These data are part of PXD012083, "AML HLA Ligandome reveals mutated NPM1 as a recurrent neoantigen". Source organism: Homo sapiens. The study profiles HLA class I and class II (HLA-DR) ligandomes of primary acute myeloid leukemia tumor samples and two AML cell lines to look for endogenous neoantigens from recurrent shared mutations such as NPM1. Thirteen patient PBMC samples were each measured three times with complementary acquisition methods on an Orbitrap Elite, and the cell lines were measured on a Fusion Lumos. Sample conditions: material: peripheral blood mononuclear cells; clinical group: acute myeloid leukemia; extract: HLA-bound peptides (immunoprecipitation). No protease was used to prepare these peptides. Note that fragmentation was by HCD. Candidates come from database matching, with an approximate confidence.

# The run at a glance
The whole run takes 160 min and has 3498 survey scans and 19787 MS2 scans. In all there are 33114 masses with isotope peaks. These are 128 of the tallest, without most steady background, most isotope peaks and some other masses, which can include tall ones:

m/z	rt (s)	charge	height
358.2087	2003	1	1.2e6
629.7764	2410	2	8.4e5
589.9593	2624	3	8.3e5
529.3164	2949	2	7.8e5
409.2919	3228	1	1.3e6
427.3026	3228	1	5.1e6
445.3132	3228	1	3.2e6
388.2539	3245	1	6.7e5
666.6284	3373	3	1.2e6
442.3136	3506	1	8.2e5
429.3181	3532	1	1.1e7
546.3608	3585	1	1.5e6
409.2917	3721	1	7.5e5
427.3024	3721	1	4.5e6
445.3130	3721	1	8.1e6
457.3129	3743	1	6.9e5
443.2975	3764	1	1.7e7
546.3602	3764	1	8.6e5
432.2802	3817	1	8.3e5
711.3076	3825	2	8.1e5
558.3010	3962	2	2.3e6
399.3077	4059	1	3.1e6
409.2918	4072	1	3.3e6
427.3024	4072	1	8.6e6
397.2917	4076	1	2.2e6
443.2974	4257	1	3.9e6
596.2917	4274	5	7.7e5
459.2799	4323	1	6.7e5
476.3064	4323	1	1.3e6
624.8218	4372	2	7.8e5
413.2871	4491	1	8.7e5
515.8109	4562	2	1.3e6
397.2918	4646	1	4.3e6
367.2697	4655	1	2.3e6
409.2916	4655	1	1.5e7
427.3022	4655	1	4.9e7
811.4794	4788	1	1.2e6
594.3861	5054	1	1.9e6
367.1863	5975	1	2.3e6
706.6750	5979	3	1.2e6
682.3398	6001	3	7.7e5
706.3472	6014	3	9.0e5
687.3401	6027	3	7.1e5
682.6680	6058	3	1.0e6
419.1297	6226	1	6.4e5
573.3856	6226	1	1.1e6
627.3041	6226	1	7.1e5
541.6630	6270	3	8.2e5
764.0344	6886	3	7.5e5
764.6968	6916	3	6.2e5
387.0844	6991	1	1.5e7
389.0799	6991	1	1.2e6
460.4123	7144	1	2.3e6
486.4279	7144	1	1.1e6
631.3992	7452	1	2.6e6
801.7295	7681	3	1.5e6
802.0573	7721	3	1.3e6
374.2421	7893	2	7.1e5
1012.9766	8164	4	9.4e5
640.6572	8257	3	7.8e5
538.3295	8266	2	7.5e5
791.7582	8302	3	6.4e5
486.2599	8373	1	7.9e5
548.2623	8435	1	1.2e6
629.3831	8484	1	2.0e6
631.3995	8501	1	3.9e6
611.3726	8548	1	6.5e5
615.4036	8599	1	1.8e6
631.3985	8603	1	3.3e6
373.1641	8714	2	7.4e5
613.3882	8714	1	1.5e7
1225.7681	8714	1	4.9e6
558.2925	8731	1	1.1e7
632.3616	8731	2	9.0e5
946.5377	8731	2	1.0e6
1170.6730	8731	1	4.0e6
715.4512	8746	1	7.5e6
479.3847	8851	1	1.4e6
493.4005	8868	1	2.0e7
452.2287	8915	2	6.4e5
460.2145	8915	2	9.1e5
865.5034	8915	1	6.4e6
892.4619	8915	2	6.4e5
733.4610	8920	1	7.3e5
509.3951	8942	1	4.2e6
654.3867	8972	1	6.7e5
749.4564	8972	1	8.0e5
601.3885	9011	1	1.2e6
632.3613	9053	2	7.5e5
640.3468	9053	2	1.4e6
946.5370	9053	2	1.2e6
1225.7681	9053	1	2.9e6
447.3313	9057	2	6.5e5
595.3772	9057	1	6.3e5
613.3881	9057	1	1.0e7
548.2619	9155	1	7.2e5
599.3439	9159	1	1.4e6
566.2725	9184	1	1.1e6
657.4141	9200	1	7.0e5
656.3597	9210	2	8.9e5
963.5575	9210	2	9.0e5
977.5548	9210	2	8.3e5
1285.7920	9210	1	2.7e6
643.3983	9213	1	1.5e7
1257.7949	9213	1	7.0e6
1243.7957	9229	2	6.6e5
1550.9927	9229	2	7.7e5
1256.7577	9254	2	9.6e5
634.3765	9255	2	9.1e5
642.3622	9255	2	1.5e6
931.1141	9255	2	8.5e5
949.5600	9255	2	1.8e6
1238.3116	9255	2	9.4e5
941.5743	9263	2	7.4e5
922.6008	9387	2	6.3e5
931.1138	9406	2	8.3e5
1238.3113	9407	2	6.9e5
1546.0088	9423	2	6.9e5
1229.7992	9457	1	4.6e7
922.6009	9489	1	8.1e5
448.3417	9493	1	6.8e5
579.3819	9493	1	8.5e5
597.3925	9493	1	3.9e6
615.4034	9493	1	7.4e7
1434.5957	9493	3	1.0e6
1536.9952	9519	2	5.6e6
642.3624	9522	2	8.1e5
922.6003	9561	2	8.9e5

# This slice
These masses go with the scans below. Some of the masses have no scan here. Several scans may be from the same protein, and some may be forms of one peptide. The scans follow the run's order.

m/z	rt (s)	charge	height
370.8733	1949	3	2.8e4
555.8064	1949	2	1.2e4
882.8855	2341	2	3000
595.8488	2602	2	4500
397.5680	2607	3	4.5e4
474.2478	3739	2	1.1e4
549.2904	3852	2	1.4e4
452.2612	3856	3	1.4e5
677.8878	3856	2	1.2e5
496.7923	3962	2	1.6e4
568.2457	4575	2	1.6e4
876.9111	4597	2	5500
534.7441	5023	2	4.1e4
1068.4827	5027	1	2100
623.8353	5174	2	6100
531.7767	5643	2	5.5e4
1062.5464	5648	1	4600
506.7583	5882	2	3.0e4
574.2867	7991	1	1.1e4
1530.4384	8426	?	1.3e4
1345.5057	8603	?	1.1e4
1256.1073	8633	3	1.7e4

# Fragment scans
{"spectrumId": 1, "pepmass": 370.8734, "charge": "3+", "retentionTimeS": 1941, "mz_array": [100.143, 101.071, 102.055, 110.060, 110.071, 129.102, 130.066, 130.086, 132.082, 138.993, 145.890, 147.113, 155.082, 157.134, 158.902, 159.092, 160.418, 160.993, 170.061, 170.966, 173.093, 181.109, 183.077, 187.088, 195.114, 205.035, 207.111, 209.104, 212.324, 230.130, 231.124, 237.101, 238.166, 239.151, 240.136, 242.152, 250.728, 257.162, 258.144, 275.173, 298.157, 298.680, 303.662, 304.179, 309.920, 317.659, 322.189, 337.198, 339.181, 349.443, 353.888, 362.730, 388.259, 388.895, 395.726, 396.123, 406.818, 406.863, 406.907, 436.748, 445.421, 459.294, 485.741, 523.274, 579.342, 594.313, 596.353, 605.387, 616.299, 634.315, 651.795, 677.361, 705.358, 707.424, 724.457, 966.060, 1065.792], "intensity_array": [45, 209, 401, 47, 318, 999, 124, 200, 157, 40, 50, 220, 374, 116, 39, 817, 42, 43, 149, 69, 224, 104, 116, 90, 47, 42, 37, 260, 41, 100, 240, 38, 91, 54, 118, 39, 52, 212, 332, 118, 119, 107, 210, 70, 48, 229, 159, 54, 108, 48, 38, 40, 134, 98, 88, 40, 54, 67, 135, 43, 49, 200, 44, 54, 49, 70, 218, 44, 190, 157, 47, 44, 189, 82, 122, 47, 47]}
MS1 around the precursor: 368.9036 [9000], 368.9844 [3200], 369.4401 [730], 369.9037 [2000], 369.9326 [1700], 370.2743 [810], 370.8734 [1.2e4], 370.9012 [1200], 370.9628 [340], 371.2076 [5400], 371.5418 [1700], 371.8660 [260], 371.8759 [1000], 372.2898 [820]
Sequence: EAWKHAIQK
Confidence in the match: 0.99
Fragment annotation:
147.113  y1 +K
275.173  y2 +Q
388.259  y3 +I
459.294  y4 +A
596.353  y5 +H
298.680  y5²⁺
724.457  y6 +K
362.730  y6²⁺
129.102  y1-H2O
130.086  y1-NH3
257.162  y2-H2O
258.144  y2-NH3
707.424  y6-NH3
183.077  b2-H2O
634.315  b5-H2O
317.659  b5-H2O²⁺
705.358  b6-H2O
102.055  a1
173.093  a2
181.109  int. HA-CO
209.104  int. HA
242.152  int. IQ
322.189  int. HAI
337.198  int. KHA
101.071  Q immonium
110.071  H immonium
159.092  W immonium

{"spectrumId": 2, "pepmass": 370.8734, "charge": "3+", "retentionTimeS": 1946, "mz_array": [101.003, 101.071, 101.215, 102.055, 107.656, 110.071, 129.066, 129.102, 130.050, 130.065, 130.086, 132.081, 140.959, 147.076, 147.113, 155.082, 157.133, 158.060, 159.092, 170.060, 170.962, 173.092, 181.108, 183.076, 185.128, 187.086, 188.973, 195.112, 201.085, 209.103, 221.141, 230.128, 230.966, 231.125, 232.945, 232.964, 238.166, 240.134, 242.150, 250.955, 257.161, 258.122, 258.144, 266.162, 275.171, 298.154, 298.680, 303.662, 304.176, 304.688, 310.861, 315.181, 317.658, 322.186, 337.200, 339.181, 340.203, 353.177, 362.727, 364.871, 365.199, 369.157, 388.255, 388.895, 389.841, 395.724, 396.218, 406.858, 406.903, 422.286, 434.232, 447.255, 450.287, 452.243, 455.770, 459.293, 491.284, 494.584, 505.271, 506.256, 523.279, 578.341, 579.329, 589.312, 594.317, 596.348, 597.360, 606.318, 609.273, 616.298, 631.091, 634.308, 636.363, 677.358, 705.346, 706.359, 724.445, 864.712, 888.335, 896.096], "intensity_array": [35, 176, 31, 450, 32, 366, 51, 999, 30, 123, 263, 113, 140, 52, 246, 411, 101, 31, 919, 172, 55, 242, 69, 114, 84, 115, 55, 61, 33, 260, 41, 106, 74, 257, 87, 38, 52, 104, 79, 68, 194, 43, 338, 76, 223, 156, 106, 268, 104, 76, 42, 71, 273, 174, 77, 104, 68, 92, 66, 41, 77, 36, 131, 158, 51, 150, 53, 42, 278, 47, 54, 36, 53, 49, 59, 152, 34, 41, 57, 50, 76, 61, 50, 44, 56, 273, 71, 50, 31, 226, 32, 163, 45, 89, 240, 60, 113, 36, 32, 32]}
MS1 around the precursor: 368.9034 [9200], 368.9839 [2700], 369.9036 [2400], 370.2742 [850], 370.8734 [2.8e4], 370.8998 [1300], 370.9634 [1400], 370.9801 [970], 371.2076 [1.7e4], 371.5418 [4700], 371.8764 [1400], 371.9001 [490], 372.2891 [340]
Same precursor as scan 1 and at about the same time. Shared peaks include scan 1's y1, y2, y3, y4, y5, y5²⁺, y6 and y6²⁺.
Sequence: EAWKHAIQK
Confidence in the match: 0.99
Fragment annotation:
147.113  y1 +K
275.171  y2 +Q
388.255  y3 +I
459.293  y4 +A
596.348  y5 +H
298.680  y5²⁺
724.445  y6 +K
362.727  y6²⁺
455.770  y7²⁺ +W
491.284  y8²⁺ +A
201.085  b2 +EA
129.102  y1-H2O
130.086  y1-NH3
257.161  y2-H2O
258.144  y2-NH3
579.329  y5-NH3
447.255  y7-NH3²⁺
183.076  b2-H2O
369.157  b3-H2O
634.308  b5-H2O
317.658  b5-H2O²⁺
705.346  b6-H2O
353.177  b6-H2O²⁺
102.055  a1
173.092  a2
364.871  prec-H2O³⁺
365.199  prec-NH3³⁺
157.133  int. AI-CO
181.108  int. HA-CO
185.128  int. AI
209.103  int. HA
230.128  int. AW-CO
238.166  int. KH-CO
242.150  int. IQ
258.122  int. AW
266.162  int. KH
315.181  int. WK
322.186  int. HAI
337.200  int. KHA
452.243  int. WKH
523.279  int. AWKH
101.071  Q immonium
110.071  H immonium
159.092  W immonium

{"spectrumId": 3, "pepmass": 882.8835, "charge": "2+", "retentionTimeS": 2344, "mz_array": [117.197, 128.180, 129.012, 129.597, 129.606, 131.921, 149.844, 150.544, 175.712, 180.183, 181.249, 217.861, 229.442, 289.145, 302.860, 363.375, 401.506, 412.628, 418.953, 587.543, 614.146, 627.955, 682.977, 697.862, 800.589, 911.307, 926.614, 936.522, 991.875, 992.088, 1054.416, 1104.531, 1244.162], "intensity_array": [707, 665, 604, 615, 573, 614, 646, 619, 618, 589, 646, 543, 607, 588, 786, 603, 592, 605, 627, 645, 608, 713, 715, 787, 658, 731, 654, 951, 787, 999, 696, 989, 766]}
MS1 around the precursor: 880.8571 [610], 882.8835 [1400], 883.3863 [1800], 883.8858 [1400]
Sequence: no confident match

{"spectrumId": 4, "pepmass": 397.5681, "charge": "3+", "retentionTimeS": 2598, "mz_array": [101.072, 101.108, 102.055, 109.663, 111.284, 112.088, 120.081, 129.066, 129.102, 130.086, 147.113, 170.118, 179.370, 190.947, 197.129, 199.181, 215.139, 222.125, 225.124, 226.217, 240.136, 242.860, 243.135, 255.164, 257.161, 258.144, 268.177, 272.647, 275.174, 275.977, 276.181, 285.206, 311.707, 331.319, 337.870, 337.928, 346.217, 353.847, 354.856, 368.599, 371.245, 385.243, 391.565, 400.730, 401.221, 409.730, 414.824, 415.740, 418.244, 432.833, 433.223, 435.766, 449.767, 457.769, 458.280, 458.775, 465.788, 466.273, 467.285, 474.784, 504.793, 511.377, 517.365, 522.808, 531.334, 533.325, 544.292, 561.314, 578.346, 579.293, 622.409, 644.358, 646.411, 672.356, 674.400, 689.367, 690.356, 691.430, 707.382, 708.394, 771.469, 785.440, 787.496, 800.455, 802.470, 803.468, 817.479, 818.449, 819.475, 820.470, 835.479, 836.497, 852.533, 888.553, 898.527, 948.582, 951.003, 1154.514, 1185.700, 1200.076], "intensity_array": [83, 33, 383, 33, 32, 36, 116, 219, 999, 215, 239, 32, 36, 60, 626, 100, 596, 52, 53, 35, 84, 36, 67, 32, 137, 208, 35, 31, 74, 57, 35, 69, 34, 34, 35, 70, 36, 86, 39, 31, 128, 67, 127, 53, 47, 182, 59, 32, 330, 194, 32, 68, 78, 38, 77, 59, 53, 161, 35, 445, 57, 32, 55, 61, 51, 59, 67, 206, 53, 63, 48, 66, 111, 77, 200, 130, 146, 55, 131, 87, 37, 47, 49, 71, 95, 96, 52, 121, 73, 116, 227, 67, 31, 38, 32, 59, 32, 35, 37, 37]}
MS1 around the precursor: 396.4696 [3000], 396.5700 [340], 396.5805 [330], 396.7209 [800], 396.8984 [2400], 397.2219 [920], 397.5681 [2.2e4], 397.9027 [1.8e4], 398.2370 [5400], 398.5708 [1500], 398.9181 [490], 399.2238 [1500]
Sequence: EIIKRFEQK
Confidence in the match: 0.99
Fragment annotation:
147.113  y1 +K
275.174  y2 +Q
707.382  y5 +RFE
835.479  y6 +K
418.244  y6²⁺
474.784  y7²⁺ +I
531.334  y8²⁺ +I
243.135  b2 +EI
787.496  b6
458.775  b7²⁺ +E
129.102  y1-H2O
130.086  y1-NH3
257.161  y2-H2O
258.144  y2-NH3
689.367  y5-H2O
690.356  y5-NH3
817.479  y6-H2O
818.449  y6-NH3
409.730  y6-NH3²⁺
465.788  y7-H2O²⁺
466.273  y7-NH3²⁺
522.808  y8-NH3²⁺
225.124  b2-H2O
467.285  b4-NH3
622.409  b5-H2O
311.707  b5-H2O²⁺
385.243  b6-H2O²⁺
898.527  b7-H2O
449.767  b7-H2O²⁺
102.055  a1
215.139  a2
391.565  prec-H2O³⁺
285.206  int. KR
433.223  int. RFE
561.314  int. KRFE
101.072  Q immonium
101.108  K immonium
112.088  R-NH3 immonium
120.081  F immonium

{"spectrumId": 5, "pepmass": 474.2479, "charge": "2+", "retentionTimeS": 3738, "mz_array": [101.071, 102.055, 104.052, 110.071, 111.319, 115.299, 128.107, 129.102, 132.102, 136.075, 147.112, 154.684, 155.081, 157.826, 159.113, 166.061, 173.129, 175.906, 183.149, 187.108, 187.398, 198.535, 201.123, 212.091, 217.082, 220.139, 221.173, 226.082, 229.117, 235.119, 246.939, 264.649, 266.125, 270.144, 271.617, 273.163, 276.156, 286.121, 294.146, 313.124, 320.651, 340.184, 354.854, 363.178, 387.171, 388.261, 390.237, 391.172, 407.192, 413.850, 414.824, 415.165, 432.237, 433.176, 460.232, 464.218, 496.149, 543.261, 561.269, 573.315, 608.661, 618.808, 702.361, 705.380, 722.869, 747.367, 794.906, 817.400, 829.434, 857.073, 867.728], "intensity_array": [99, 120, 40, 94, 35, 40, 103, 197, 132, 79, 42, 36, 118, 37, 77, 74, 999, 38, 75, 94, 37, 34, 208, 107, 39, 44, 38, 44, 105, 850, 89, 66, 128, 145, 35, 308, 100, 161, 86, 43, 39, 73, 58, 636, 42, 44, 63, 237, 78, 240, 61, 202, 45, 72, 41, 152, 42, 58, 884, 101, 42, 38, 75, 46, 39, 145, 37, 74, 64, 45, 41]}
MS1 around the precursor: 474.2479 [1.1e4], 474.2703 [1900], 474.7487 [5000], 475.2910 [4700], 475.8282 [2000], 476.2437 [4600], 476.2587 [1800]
Sequence: TVSVPGMEK
Confidence in the match: 0.99
Fragment annotation:
147.112  y1 +K
276.156  y2 +E
407.192  y3 +M
464.218  y4 +G
561.269  y5 +P
747.367  y7 +SV
201.123  b2 +TV
129.102  y1-H2O
543.261  y5-H2O
270.144  b3-H2O
173.129  a2
286.121  int. PGM
415.165  int. PGME
102.055  E immonium
104.052  M immonium

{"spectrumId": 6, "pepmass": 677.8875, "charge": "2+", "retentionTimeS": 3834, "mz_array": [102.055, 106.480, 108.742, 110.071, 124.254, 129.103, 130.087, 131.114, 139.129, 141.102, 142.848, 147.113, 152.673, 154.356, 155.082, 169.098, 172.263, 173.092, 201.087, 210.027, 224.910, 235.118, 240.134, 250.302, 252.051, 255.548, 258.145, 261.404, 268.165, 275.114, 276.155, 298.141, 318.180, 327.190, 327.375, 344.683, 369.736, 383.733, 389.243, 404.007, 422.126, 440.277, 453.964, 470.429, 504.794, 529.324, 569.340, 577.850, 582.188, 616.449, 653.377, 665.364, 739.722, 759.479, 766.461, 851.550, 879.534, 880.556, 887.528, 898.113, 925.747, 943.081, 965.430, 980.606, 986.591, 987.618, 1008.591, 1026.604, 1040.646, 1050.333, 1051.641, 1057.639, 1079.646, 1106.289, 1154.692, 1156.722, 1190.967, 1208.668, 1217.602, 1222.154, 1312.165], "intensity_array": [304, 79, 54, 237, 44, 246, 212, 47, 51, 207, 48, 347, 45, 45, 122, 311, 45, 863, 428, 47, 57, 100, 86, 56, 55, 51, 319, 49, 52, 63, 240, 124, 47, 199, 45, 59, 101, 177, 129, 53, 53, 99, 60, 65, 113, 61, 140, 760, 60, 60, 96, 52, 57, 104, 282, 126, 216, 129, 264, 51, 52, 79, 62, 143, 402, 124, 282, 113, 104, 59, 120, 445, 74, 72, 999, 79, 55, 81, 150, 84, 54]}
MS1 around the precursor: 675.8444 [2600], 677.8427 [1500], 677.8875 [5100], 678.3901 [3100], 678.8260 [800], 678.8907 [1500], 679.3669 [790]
Sequence: AEPAVQRTLLEK
Confidence in the match: 0.99
Fragment annotation:
147.113  y1 +K
276.155  y2 +E
389.243  y3 +L
759.479  y6 +RTL
887.528  y7 +Q
1057.639  y9 +AV
529.324  y9²⁺
1154.692  y10 +P
577.850  y10²⁺
201.087  b2 +AE
298.141  b3 +P
1208.668  b11
129.103  y1-H2O
130.087  y1-NH3
258.145  y2-H2O
569.340  y10-NH3²⁺
173.092  a2
141.102  int. PA-CO
169.098  int. PA
268.165  int. PAV
653.377  int. PAVQRT
102.055  E immonium

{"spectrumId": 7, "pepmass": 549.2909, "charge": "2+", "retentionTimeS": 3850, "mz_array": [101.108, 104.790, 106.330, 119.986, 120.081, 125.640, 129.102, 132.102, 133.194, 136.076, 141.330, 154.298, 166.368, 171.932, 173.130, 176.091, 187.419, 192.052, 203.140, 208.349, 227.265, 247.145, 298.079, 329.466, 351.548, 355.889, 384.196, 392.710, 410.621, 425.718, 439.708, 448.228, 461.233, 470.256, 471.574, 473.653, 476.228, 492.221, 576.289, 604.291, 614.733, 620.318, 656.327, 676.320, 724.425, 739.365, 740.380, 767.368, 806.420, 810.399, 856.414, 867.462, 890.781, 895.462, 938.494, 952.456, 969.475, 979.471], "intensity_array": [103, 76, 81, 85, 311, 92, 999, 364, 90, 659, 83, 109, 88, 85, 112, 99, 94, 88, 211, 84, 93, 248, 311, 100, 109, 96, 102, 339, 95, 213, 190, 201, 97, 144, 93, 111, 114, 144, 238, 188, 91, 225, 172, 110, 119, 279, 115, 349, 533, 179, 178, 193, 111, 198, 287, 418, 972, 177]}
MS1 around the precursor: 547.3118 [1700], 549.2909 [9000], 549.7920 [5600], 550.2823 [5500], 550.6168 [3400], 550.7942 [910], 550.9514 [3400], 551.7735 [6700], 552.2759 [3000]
Sequence: KYGRDFQAI
Confidence in the match: 0.98
Fragment annotation:
132.102  y1 +I
203.140  y2 +A
806.420  y7
969.475  y8 +Y
620.318  b5
384.196  b6²⁺ +F
448.228  b7²⁺ +Q
952.456  y8-NH3
439.708  b7-NH3²⁺
101.108  a1
476.228  int. GRDF
492.221  int. YGRD
120.081  F immonium
136.076  Y immonium

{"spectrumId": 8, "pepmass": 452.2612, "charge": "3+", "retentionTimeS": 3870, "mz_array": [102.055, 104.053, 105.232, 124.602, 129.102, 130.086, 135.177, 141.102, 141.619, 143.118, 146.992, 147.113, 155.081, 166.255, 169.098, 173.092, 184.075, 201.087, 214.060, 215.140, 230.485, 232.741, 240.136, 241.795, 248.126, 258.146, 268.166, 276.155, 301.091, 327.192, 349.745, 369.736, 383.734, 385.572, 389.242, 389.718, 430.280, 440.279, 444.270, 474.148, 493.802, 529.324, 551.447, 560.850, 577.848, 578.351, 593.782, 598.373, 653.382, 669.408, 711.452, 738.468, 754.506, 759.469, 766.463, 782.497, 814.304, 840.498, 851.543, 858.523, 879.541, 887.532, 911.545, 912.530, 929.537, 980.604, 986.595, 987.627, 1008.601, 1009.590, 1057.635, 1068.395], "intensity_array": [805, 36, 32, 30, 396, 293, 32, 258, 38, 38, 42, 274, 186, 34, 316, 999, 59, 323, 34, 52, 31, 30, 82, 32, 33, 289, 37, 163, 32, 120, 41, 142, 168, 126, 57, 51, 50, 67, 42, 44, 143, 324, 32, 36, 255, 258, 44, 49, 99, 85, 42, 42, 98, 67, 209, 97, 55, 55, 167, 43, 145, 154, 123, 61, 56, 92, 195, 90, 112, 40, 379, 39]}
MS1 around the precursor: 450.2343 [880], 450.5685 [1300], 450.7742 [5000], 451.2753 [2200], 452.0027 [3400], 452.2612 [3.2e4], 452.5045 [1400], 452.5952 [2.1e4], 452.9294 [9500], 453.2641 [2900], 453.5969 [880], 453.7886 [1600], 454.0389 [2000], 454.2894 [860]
The same neutral mass as scan 6, in a different charge state. Shared peaks include that scan's y1, y2, y3, y6, y7, y9, y9²⁺ and y10²⁺.
Sequence: AEPAVQRTLLEK
Confidence in the match: 0.99
Fragment annotation:
147.113  y1 +K
276.155  y2 +E
389.242  y3 +L
759.469  y6 +RTL
887.532  y7 +Q
444.270  y7²⁺
986.595  y8 +V
493.802  y8²⁺
1057.635  y9 +A
529.324  y9²⁺
577.848  y10²⁺ +P
201.087  b2 +AE
129.102  y1-H2O
130.086  y1-NH3
258.146  y2-H2O
173.092  a2
141.102  int. PA-CO
169.098  int. PA
215.140  int. TL
268.166  int. PAV
102.055  E immonium
578.351  y10²⁺+i

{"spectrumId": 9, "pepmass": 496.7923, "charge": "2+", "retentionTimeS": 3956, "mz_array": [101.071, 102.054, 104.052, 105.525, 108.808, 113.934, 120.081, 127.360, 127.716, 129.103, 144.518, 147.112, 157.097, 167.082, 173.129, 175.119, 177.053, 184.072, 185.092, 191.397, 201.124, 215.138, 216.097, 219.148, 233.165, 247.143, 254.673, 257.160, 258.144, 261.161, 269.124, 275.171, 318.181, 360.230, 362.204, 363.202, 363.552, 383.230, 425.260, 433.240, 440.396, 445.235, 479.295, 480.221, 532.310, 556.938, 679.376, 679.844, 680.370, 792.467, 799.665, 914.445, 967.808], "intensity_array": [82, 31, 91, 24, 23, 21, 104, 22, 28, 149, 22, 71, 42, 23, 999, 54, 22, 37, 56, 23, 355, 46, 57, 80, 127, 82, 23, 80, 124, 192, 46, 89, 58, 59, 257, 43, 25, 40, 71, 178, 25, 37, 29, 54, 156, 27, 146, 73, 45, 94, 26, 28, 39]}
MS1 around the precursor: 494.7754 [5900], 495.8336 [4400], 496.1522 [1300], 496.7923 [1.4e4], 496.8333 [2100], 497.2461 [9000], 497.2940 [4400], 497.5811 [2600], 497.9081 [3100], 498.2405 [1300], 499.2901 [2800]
Sequence: TVIFVASQK
Confidence in the match: 0.99
Fragment annotation:
147.112  y1 +K
275.171  y2 +Q
362.204  y3 +S
433.240  y4 +A
532.310  y5 +V
679.376  y6 +F
792.467  y7 +I
201.124  b2 +TV
129.103  y1-H2O
257.160  y2-H2O
258.144  y2-NH3
173.129  a2
216.097  int. SQ
219.148  int. FV-CO
233.165  int. IF-CO
247.143  int. FV
261.161  int. IF
318.181  int. FVA
360.230  int. VIF
101.071  Q immonium
120.081  F immonium

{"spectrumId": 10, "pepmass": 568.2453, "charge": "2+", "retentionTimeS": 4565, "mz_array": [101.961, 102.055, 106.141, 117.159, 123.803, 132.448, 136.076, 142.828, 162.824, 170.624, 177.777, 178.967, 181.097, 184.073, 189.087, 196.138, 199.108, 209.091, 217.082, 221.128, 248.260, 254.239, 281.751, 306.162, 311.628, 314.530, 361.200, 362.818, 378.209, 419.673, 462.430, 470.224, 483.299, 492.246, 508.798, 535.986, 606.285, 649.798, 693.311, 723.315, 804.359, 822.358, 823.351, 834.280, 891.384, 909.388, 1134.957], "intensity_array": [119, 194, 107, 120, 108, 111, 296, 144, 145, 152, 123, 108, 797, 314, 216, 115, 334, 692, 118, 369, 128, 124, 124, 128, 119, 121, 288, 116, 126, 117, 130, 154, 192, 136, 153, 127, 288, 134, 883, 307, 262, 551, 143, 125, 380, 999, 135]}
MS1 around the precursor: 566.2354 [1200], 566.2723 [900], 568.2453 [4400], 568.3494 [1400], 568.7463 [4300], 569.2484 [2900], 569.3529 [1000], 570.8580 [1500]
Sequence: EPSESNMRW
Confidence in the match: 0.99
Fragment annotation:
361.200  y2 +RW
492.246  y3 +M
606.285  y4 +N
693.311  y5 +S
822.358  y6 +E
909.388  y7 +S
804.359  y6-H2O
891.384  y7-H2O
209.091  b2-H2O
102.055  a1
199.108  a2
189.087  int. SE-CO
217.082  int. SE

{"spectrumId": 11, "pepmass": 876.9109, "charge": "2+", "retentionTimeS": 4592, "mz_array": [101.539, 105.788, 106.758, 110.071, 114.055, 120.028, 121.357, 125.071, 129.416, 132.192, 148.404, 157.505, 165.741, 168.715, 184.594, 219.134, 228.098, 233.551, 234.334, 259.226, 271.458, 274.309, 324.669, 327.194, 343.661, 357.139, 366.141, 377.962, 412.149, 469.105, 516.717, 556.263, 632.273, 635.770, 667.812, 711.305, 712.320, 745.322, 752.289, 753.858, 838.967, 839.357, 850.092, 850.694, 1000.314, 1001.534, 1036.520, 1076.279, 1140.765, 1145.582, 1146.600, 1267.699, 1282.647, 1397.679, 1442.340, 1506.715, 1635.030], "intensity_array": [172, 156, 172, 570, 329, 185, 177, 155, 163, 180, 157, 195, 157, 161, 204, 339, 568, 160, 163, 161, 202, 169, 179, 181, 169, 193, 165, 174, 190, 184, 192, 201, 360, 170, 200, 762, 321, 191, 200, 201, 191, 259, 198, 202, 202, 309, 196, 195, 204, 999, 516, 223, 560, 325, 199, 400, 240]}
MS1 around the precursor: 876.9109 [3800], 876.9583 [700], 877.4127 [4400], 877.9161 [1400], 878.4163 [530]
Sequence: [Acetyl]-ANENHGSPREEASLLS
Confidence in the match: 0.99
Fragment annotation:
219.134  y2 +LS
1001.534  y9
1145.582  y11 +GS
1282.647  y12 +H
114.055  b1 +[Acetyl]-A
228.098  b2 +N
357.139  b3 +E
752.289  b7
632.273  b11²⁺
711.305  b13²⁺ +AS
110.071  H immonium

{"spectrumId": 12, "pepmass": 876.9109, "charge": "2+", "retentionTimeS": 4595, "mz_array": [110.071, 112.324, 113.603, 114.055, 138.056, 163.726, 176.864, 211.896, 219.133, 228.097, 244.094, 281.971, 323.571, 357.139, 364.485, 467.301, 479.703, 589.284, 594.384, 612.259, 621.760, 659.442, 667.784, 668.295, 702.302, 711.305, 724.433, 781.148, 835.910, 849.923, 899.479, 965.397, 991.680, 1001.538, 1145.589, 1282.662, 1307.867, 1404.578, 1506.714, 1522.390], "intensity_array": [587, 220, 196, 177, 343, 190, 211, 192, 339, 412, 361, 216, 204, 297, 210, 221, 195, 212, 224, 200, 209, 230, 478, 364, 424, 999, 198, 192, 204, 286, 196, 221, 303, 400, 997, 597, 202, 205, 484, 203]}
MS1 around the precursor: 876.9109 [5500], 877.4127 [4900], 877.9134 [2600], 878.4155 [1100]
The same precursor as scan 11 and at about the same time. Recurring here: that scan's b1, b2, b3, b13²⁺, y2, y9, y11 and y12.
Sequence: [Acetyl]-ANENHGSPREEASLLS
Confidence in the match: 0.99
Fragment annotation:
219.133  y2 +LS
1001.538  y9
1145.589  y11 +GS
1282.662  y12 +H
114.055  b1 +[Acetyl]-A
228.097  b2 +N
357.139  b3 +E
667.784  b12²⁺
711.305  b13²⁺ +S
1404.578  b13-NH3
702.302  b13-H2O²⁺
244.094  int. NE
110.071  H immonium

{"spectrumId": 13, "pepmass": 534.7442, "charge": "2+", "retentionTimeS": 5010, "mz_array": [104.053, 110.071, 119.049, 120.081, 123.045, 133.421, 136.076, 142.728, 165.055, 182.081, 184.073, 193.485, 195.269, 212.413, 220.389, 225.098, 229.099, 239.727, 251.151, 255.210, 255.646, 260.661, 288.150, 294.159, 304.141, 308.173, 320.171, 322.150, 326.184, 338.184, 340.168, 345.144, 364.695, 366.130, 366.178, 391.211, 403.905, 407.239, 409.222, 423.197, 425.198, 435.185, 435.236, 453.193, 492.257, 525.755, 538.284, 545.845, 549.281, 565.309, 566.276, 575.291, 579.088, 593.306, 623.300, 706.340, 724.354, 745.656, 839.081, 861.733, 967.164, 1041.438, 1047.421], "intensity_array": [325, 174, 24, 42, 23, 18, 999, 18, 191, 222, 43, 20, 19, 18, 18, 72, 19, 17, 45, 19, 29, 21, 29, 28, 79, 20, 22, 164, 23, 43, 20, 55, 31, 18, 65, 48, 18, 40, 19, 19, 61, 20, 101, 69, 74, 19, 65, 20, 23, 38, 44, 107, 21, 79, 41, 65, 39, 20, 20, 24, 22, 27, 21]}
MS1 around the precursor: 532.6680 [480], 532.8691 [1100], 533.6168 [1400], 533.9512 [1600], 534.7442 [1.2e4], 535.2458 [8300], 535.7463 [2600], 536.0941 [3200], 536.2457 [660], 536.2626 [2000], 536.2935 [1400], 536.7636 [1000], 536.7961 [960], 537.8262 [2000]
Sequence: MPSHLGTYY
Confidence in the match: 0.99
Fragment annotation:
182.081  y1 +Y
345.144  y2 +Y
229.099  b2 +MP
453.193  b4 +SH
566.276  b5 +L
623.300  b6 +G
724.354  b7 +T
435.185  b4-H2O
706.340  b7-H2O
425.198  a4
538.284  a5
225.098  int. SH
251.151  int. HL
304.141  int. PSH-H2O
308.173  int. HLG
320.171  int. SHL-H2O
322.150  int. PSH
338.184  int. SHL
409.222  int. HLGT
435.236  int. PSHL
492.257  int. PSHLG
593.306  int. PSHLGT
104.053  M immonium
110.071  H immonium
136.076  Y immonium

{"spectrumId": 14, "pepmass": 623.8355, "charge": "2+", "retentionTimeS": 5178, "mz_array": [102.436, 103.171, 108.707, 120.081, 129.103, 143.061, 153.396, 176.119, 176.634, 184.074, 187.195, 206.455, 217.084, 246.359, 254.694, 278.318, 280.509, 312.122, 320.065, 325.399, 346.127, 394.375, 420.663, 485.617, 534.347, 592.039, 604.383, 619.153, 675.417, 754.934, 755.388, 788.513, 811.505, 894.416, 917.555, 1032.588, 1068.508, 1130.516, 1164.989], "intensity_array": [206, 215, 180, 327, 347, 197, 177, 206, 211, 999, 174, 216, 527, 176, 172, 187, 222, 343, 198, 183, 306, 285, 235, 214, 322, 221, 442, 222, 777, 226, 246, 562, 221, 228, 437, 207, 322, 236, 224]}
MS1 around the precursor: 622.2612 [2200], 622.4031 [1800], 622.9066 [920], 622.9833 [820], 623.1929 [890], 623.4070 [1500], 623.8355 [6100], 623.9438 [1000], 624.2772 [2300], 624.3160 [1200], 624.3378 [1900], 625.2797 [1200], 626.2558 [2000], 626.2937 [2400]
Sequence: [Acetyl]-ATDELATKLSR
Confidence in the match: 0.98
Fragment annotation:
604.383  y5
675.417  y6 +A
788.513  y7 +L
917.555  y8 +E
1032.588  y9 +D
312.122  b3-H2O
346.127  int. TDE

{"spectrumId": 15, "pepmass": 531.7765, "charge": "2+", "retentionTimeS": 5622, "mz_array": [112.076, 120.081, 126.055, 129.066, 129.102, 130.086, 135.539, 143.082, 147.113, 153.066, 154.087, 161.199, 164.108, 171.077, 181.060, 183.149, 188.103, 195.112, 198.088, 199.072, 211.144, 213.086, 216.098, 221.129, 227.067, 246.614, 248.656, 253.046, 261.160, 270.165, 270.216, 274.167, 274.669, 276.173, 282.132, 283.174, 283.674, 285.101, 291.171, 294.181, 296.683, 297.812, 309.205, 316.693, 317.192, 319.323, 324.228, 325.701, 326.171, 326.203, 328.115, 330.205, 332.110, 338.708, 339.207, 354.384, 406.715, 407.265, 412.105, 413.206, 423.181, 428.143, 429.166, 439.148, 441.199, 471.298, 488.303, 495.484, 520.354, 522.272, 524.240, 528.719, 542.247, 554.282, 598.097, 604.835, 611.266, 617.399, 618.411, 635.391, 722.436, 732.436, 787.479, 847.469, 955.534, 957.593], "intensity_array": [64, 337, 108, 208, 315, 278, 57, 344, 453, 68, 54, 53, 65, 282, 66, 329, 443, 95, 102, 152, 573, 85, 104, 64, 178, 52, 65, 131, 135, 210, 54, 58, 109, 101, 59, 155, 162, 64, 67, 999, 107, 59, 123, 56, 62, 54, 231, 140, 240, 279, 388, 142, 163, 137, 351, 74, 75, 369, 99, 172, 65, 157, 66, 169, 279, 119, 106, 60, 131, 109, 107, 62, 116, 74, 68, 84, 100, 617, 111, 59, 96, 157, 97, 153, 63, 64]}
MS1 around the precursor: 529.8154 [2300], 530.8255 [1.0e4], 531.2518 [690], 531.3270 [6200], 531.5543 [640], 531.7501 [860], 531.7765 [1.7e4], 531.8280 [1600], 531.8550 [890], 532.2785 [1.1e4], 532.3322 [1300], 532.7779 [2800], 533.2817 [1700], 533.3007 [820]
Sequence: NTDDPLIFK
Confidence in the match: 0.99
Fragment annotation:
147.113  y1 +K
294.181  y2 +F
407.265  y3 +I
520.354  y4 +L
617.399  y5 +P
309.205  y5²⁺
732.436  y6 +D
216.098  b2 +NT
129.102  y1-H2O
130.086  y1-NH3
198.088  b2-H2O
199.072  b2-NH3
428.143  b4-H2O
188.103  a2
324.228  int. PLI
326.171  int. DPL
328.115  int. DDP
332.110  int. TDD
441.199  int. DDPL
471.298  int. PLIF
120.081  F immonium

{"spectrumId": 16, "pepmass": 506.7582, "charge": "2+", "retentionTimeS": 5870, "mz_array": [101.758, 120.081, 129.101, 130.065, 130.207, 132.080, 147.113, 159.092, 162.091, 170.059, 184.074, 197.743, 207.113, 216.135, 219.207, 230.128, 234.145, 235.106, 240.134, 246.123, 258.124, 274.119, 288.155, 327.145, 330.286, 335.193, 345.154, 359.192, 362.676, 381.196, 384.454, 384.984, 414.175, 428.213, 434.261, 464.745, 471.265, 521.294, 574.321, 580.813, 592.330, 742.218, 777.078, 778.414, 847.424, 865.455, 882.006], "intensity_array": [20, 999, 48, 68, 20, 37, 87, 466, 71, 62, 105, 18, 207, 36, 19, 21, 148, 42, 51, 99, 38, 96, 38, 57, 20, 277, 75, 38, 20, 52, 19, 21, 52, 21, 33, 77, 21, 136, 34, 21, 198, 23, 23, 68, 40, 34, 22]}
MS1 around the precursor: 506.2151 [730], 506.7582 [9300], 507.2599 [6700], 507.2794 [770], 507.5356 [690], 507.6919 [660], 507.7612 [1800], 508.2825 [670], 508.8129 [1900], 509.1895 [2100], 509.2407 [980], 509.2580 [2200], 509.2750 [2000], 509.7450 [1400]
Sequence: FSWASVTSK
Confidence in the match: 0.99
Fragment annotation:
147.113  y1 +K
234.145  y2 +S
335.193  y3 +T
434.261  y4 +V
521.294  y5 +S
592.330  y6 +A
778.414  y7 +W
235.106  b2 +FS
129.101  y1-H2O
216.135  y2-H2O
574.321  y6-H2O
288.155  y6-NH3²⁺
381.196  y7-NH3²⁺
847.424  y8-H2O
207.113  a2
230.128  int. WA-CO
246.123  int. SW-CO
258.124  int. WA
274.119  int. SW
327.145  int. SWA-H2O
345.154  int. SWA
359.192  int. ASVT
120.081  F immonium
159.092  W immonium

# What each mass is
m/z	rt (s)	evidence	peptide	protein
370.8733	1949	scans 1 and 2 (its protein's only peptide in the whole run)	EAWKHAIQK	EEF2K (rests on one peptide)
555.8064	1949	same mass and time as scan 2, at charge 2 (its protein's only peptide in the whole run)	EAWKHAIQK	EEF2K (rests on one peptide)
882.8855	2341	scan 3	unlabelled	-
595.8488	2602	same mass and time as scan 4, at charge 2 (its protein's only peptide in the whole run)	EIIKRFEQK	NME1 (or a close relative) (rests on one peptide)
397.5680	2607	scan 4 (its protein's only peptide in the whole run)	EIIKRFEQK	NME1 (or a close relative) (rests on one peptide)
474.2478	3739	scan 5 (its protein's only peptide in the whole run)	TVSVPGMEK	COPG2 (rests on one peptide)
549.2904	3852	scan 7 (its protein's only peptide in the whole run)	KYGRDFQAI	RCOR1 (rests on one peptide)
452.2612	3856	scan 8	AEPAVQRTLLEK	CD99
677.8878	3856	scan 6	AEPAVQRTLLEK	CD99
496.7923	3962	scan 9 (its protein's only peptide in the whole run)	TVIFVASQK	INTS7 (rests on one peptide)
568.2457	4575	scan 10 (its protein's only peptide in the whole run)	EPSESNMRW	MED12 (rests on one peptide)
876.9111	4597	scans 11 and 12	[Acetyl]-ANENHGSPREEASLLS	PCIF1
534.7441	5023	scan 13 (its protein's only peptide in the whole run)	MPSHLGTYY	ERG (rests on one peptide)
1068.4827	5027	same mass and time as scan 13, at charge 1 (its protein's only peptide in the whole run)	MPSHLGTYY	ERG (rests on one peptide)
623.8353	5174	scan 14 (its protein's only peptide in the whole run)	[Acetyl]-ATDELATKLSR	EFHD2 (rests on one peptide)
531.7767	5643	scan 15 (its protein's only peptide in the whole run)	NTDDPLIFK	ADA (rests on one peptide)
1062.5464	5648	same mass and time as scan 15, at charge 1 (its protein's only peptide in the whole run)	NTDDPLIFK	ADA (rests on one peptide)
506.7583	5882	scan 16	FSWASVTSK	G3BP1 (or a close relative)
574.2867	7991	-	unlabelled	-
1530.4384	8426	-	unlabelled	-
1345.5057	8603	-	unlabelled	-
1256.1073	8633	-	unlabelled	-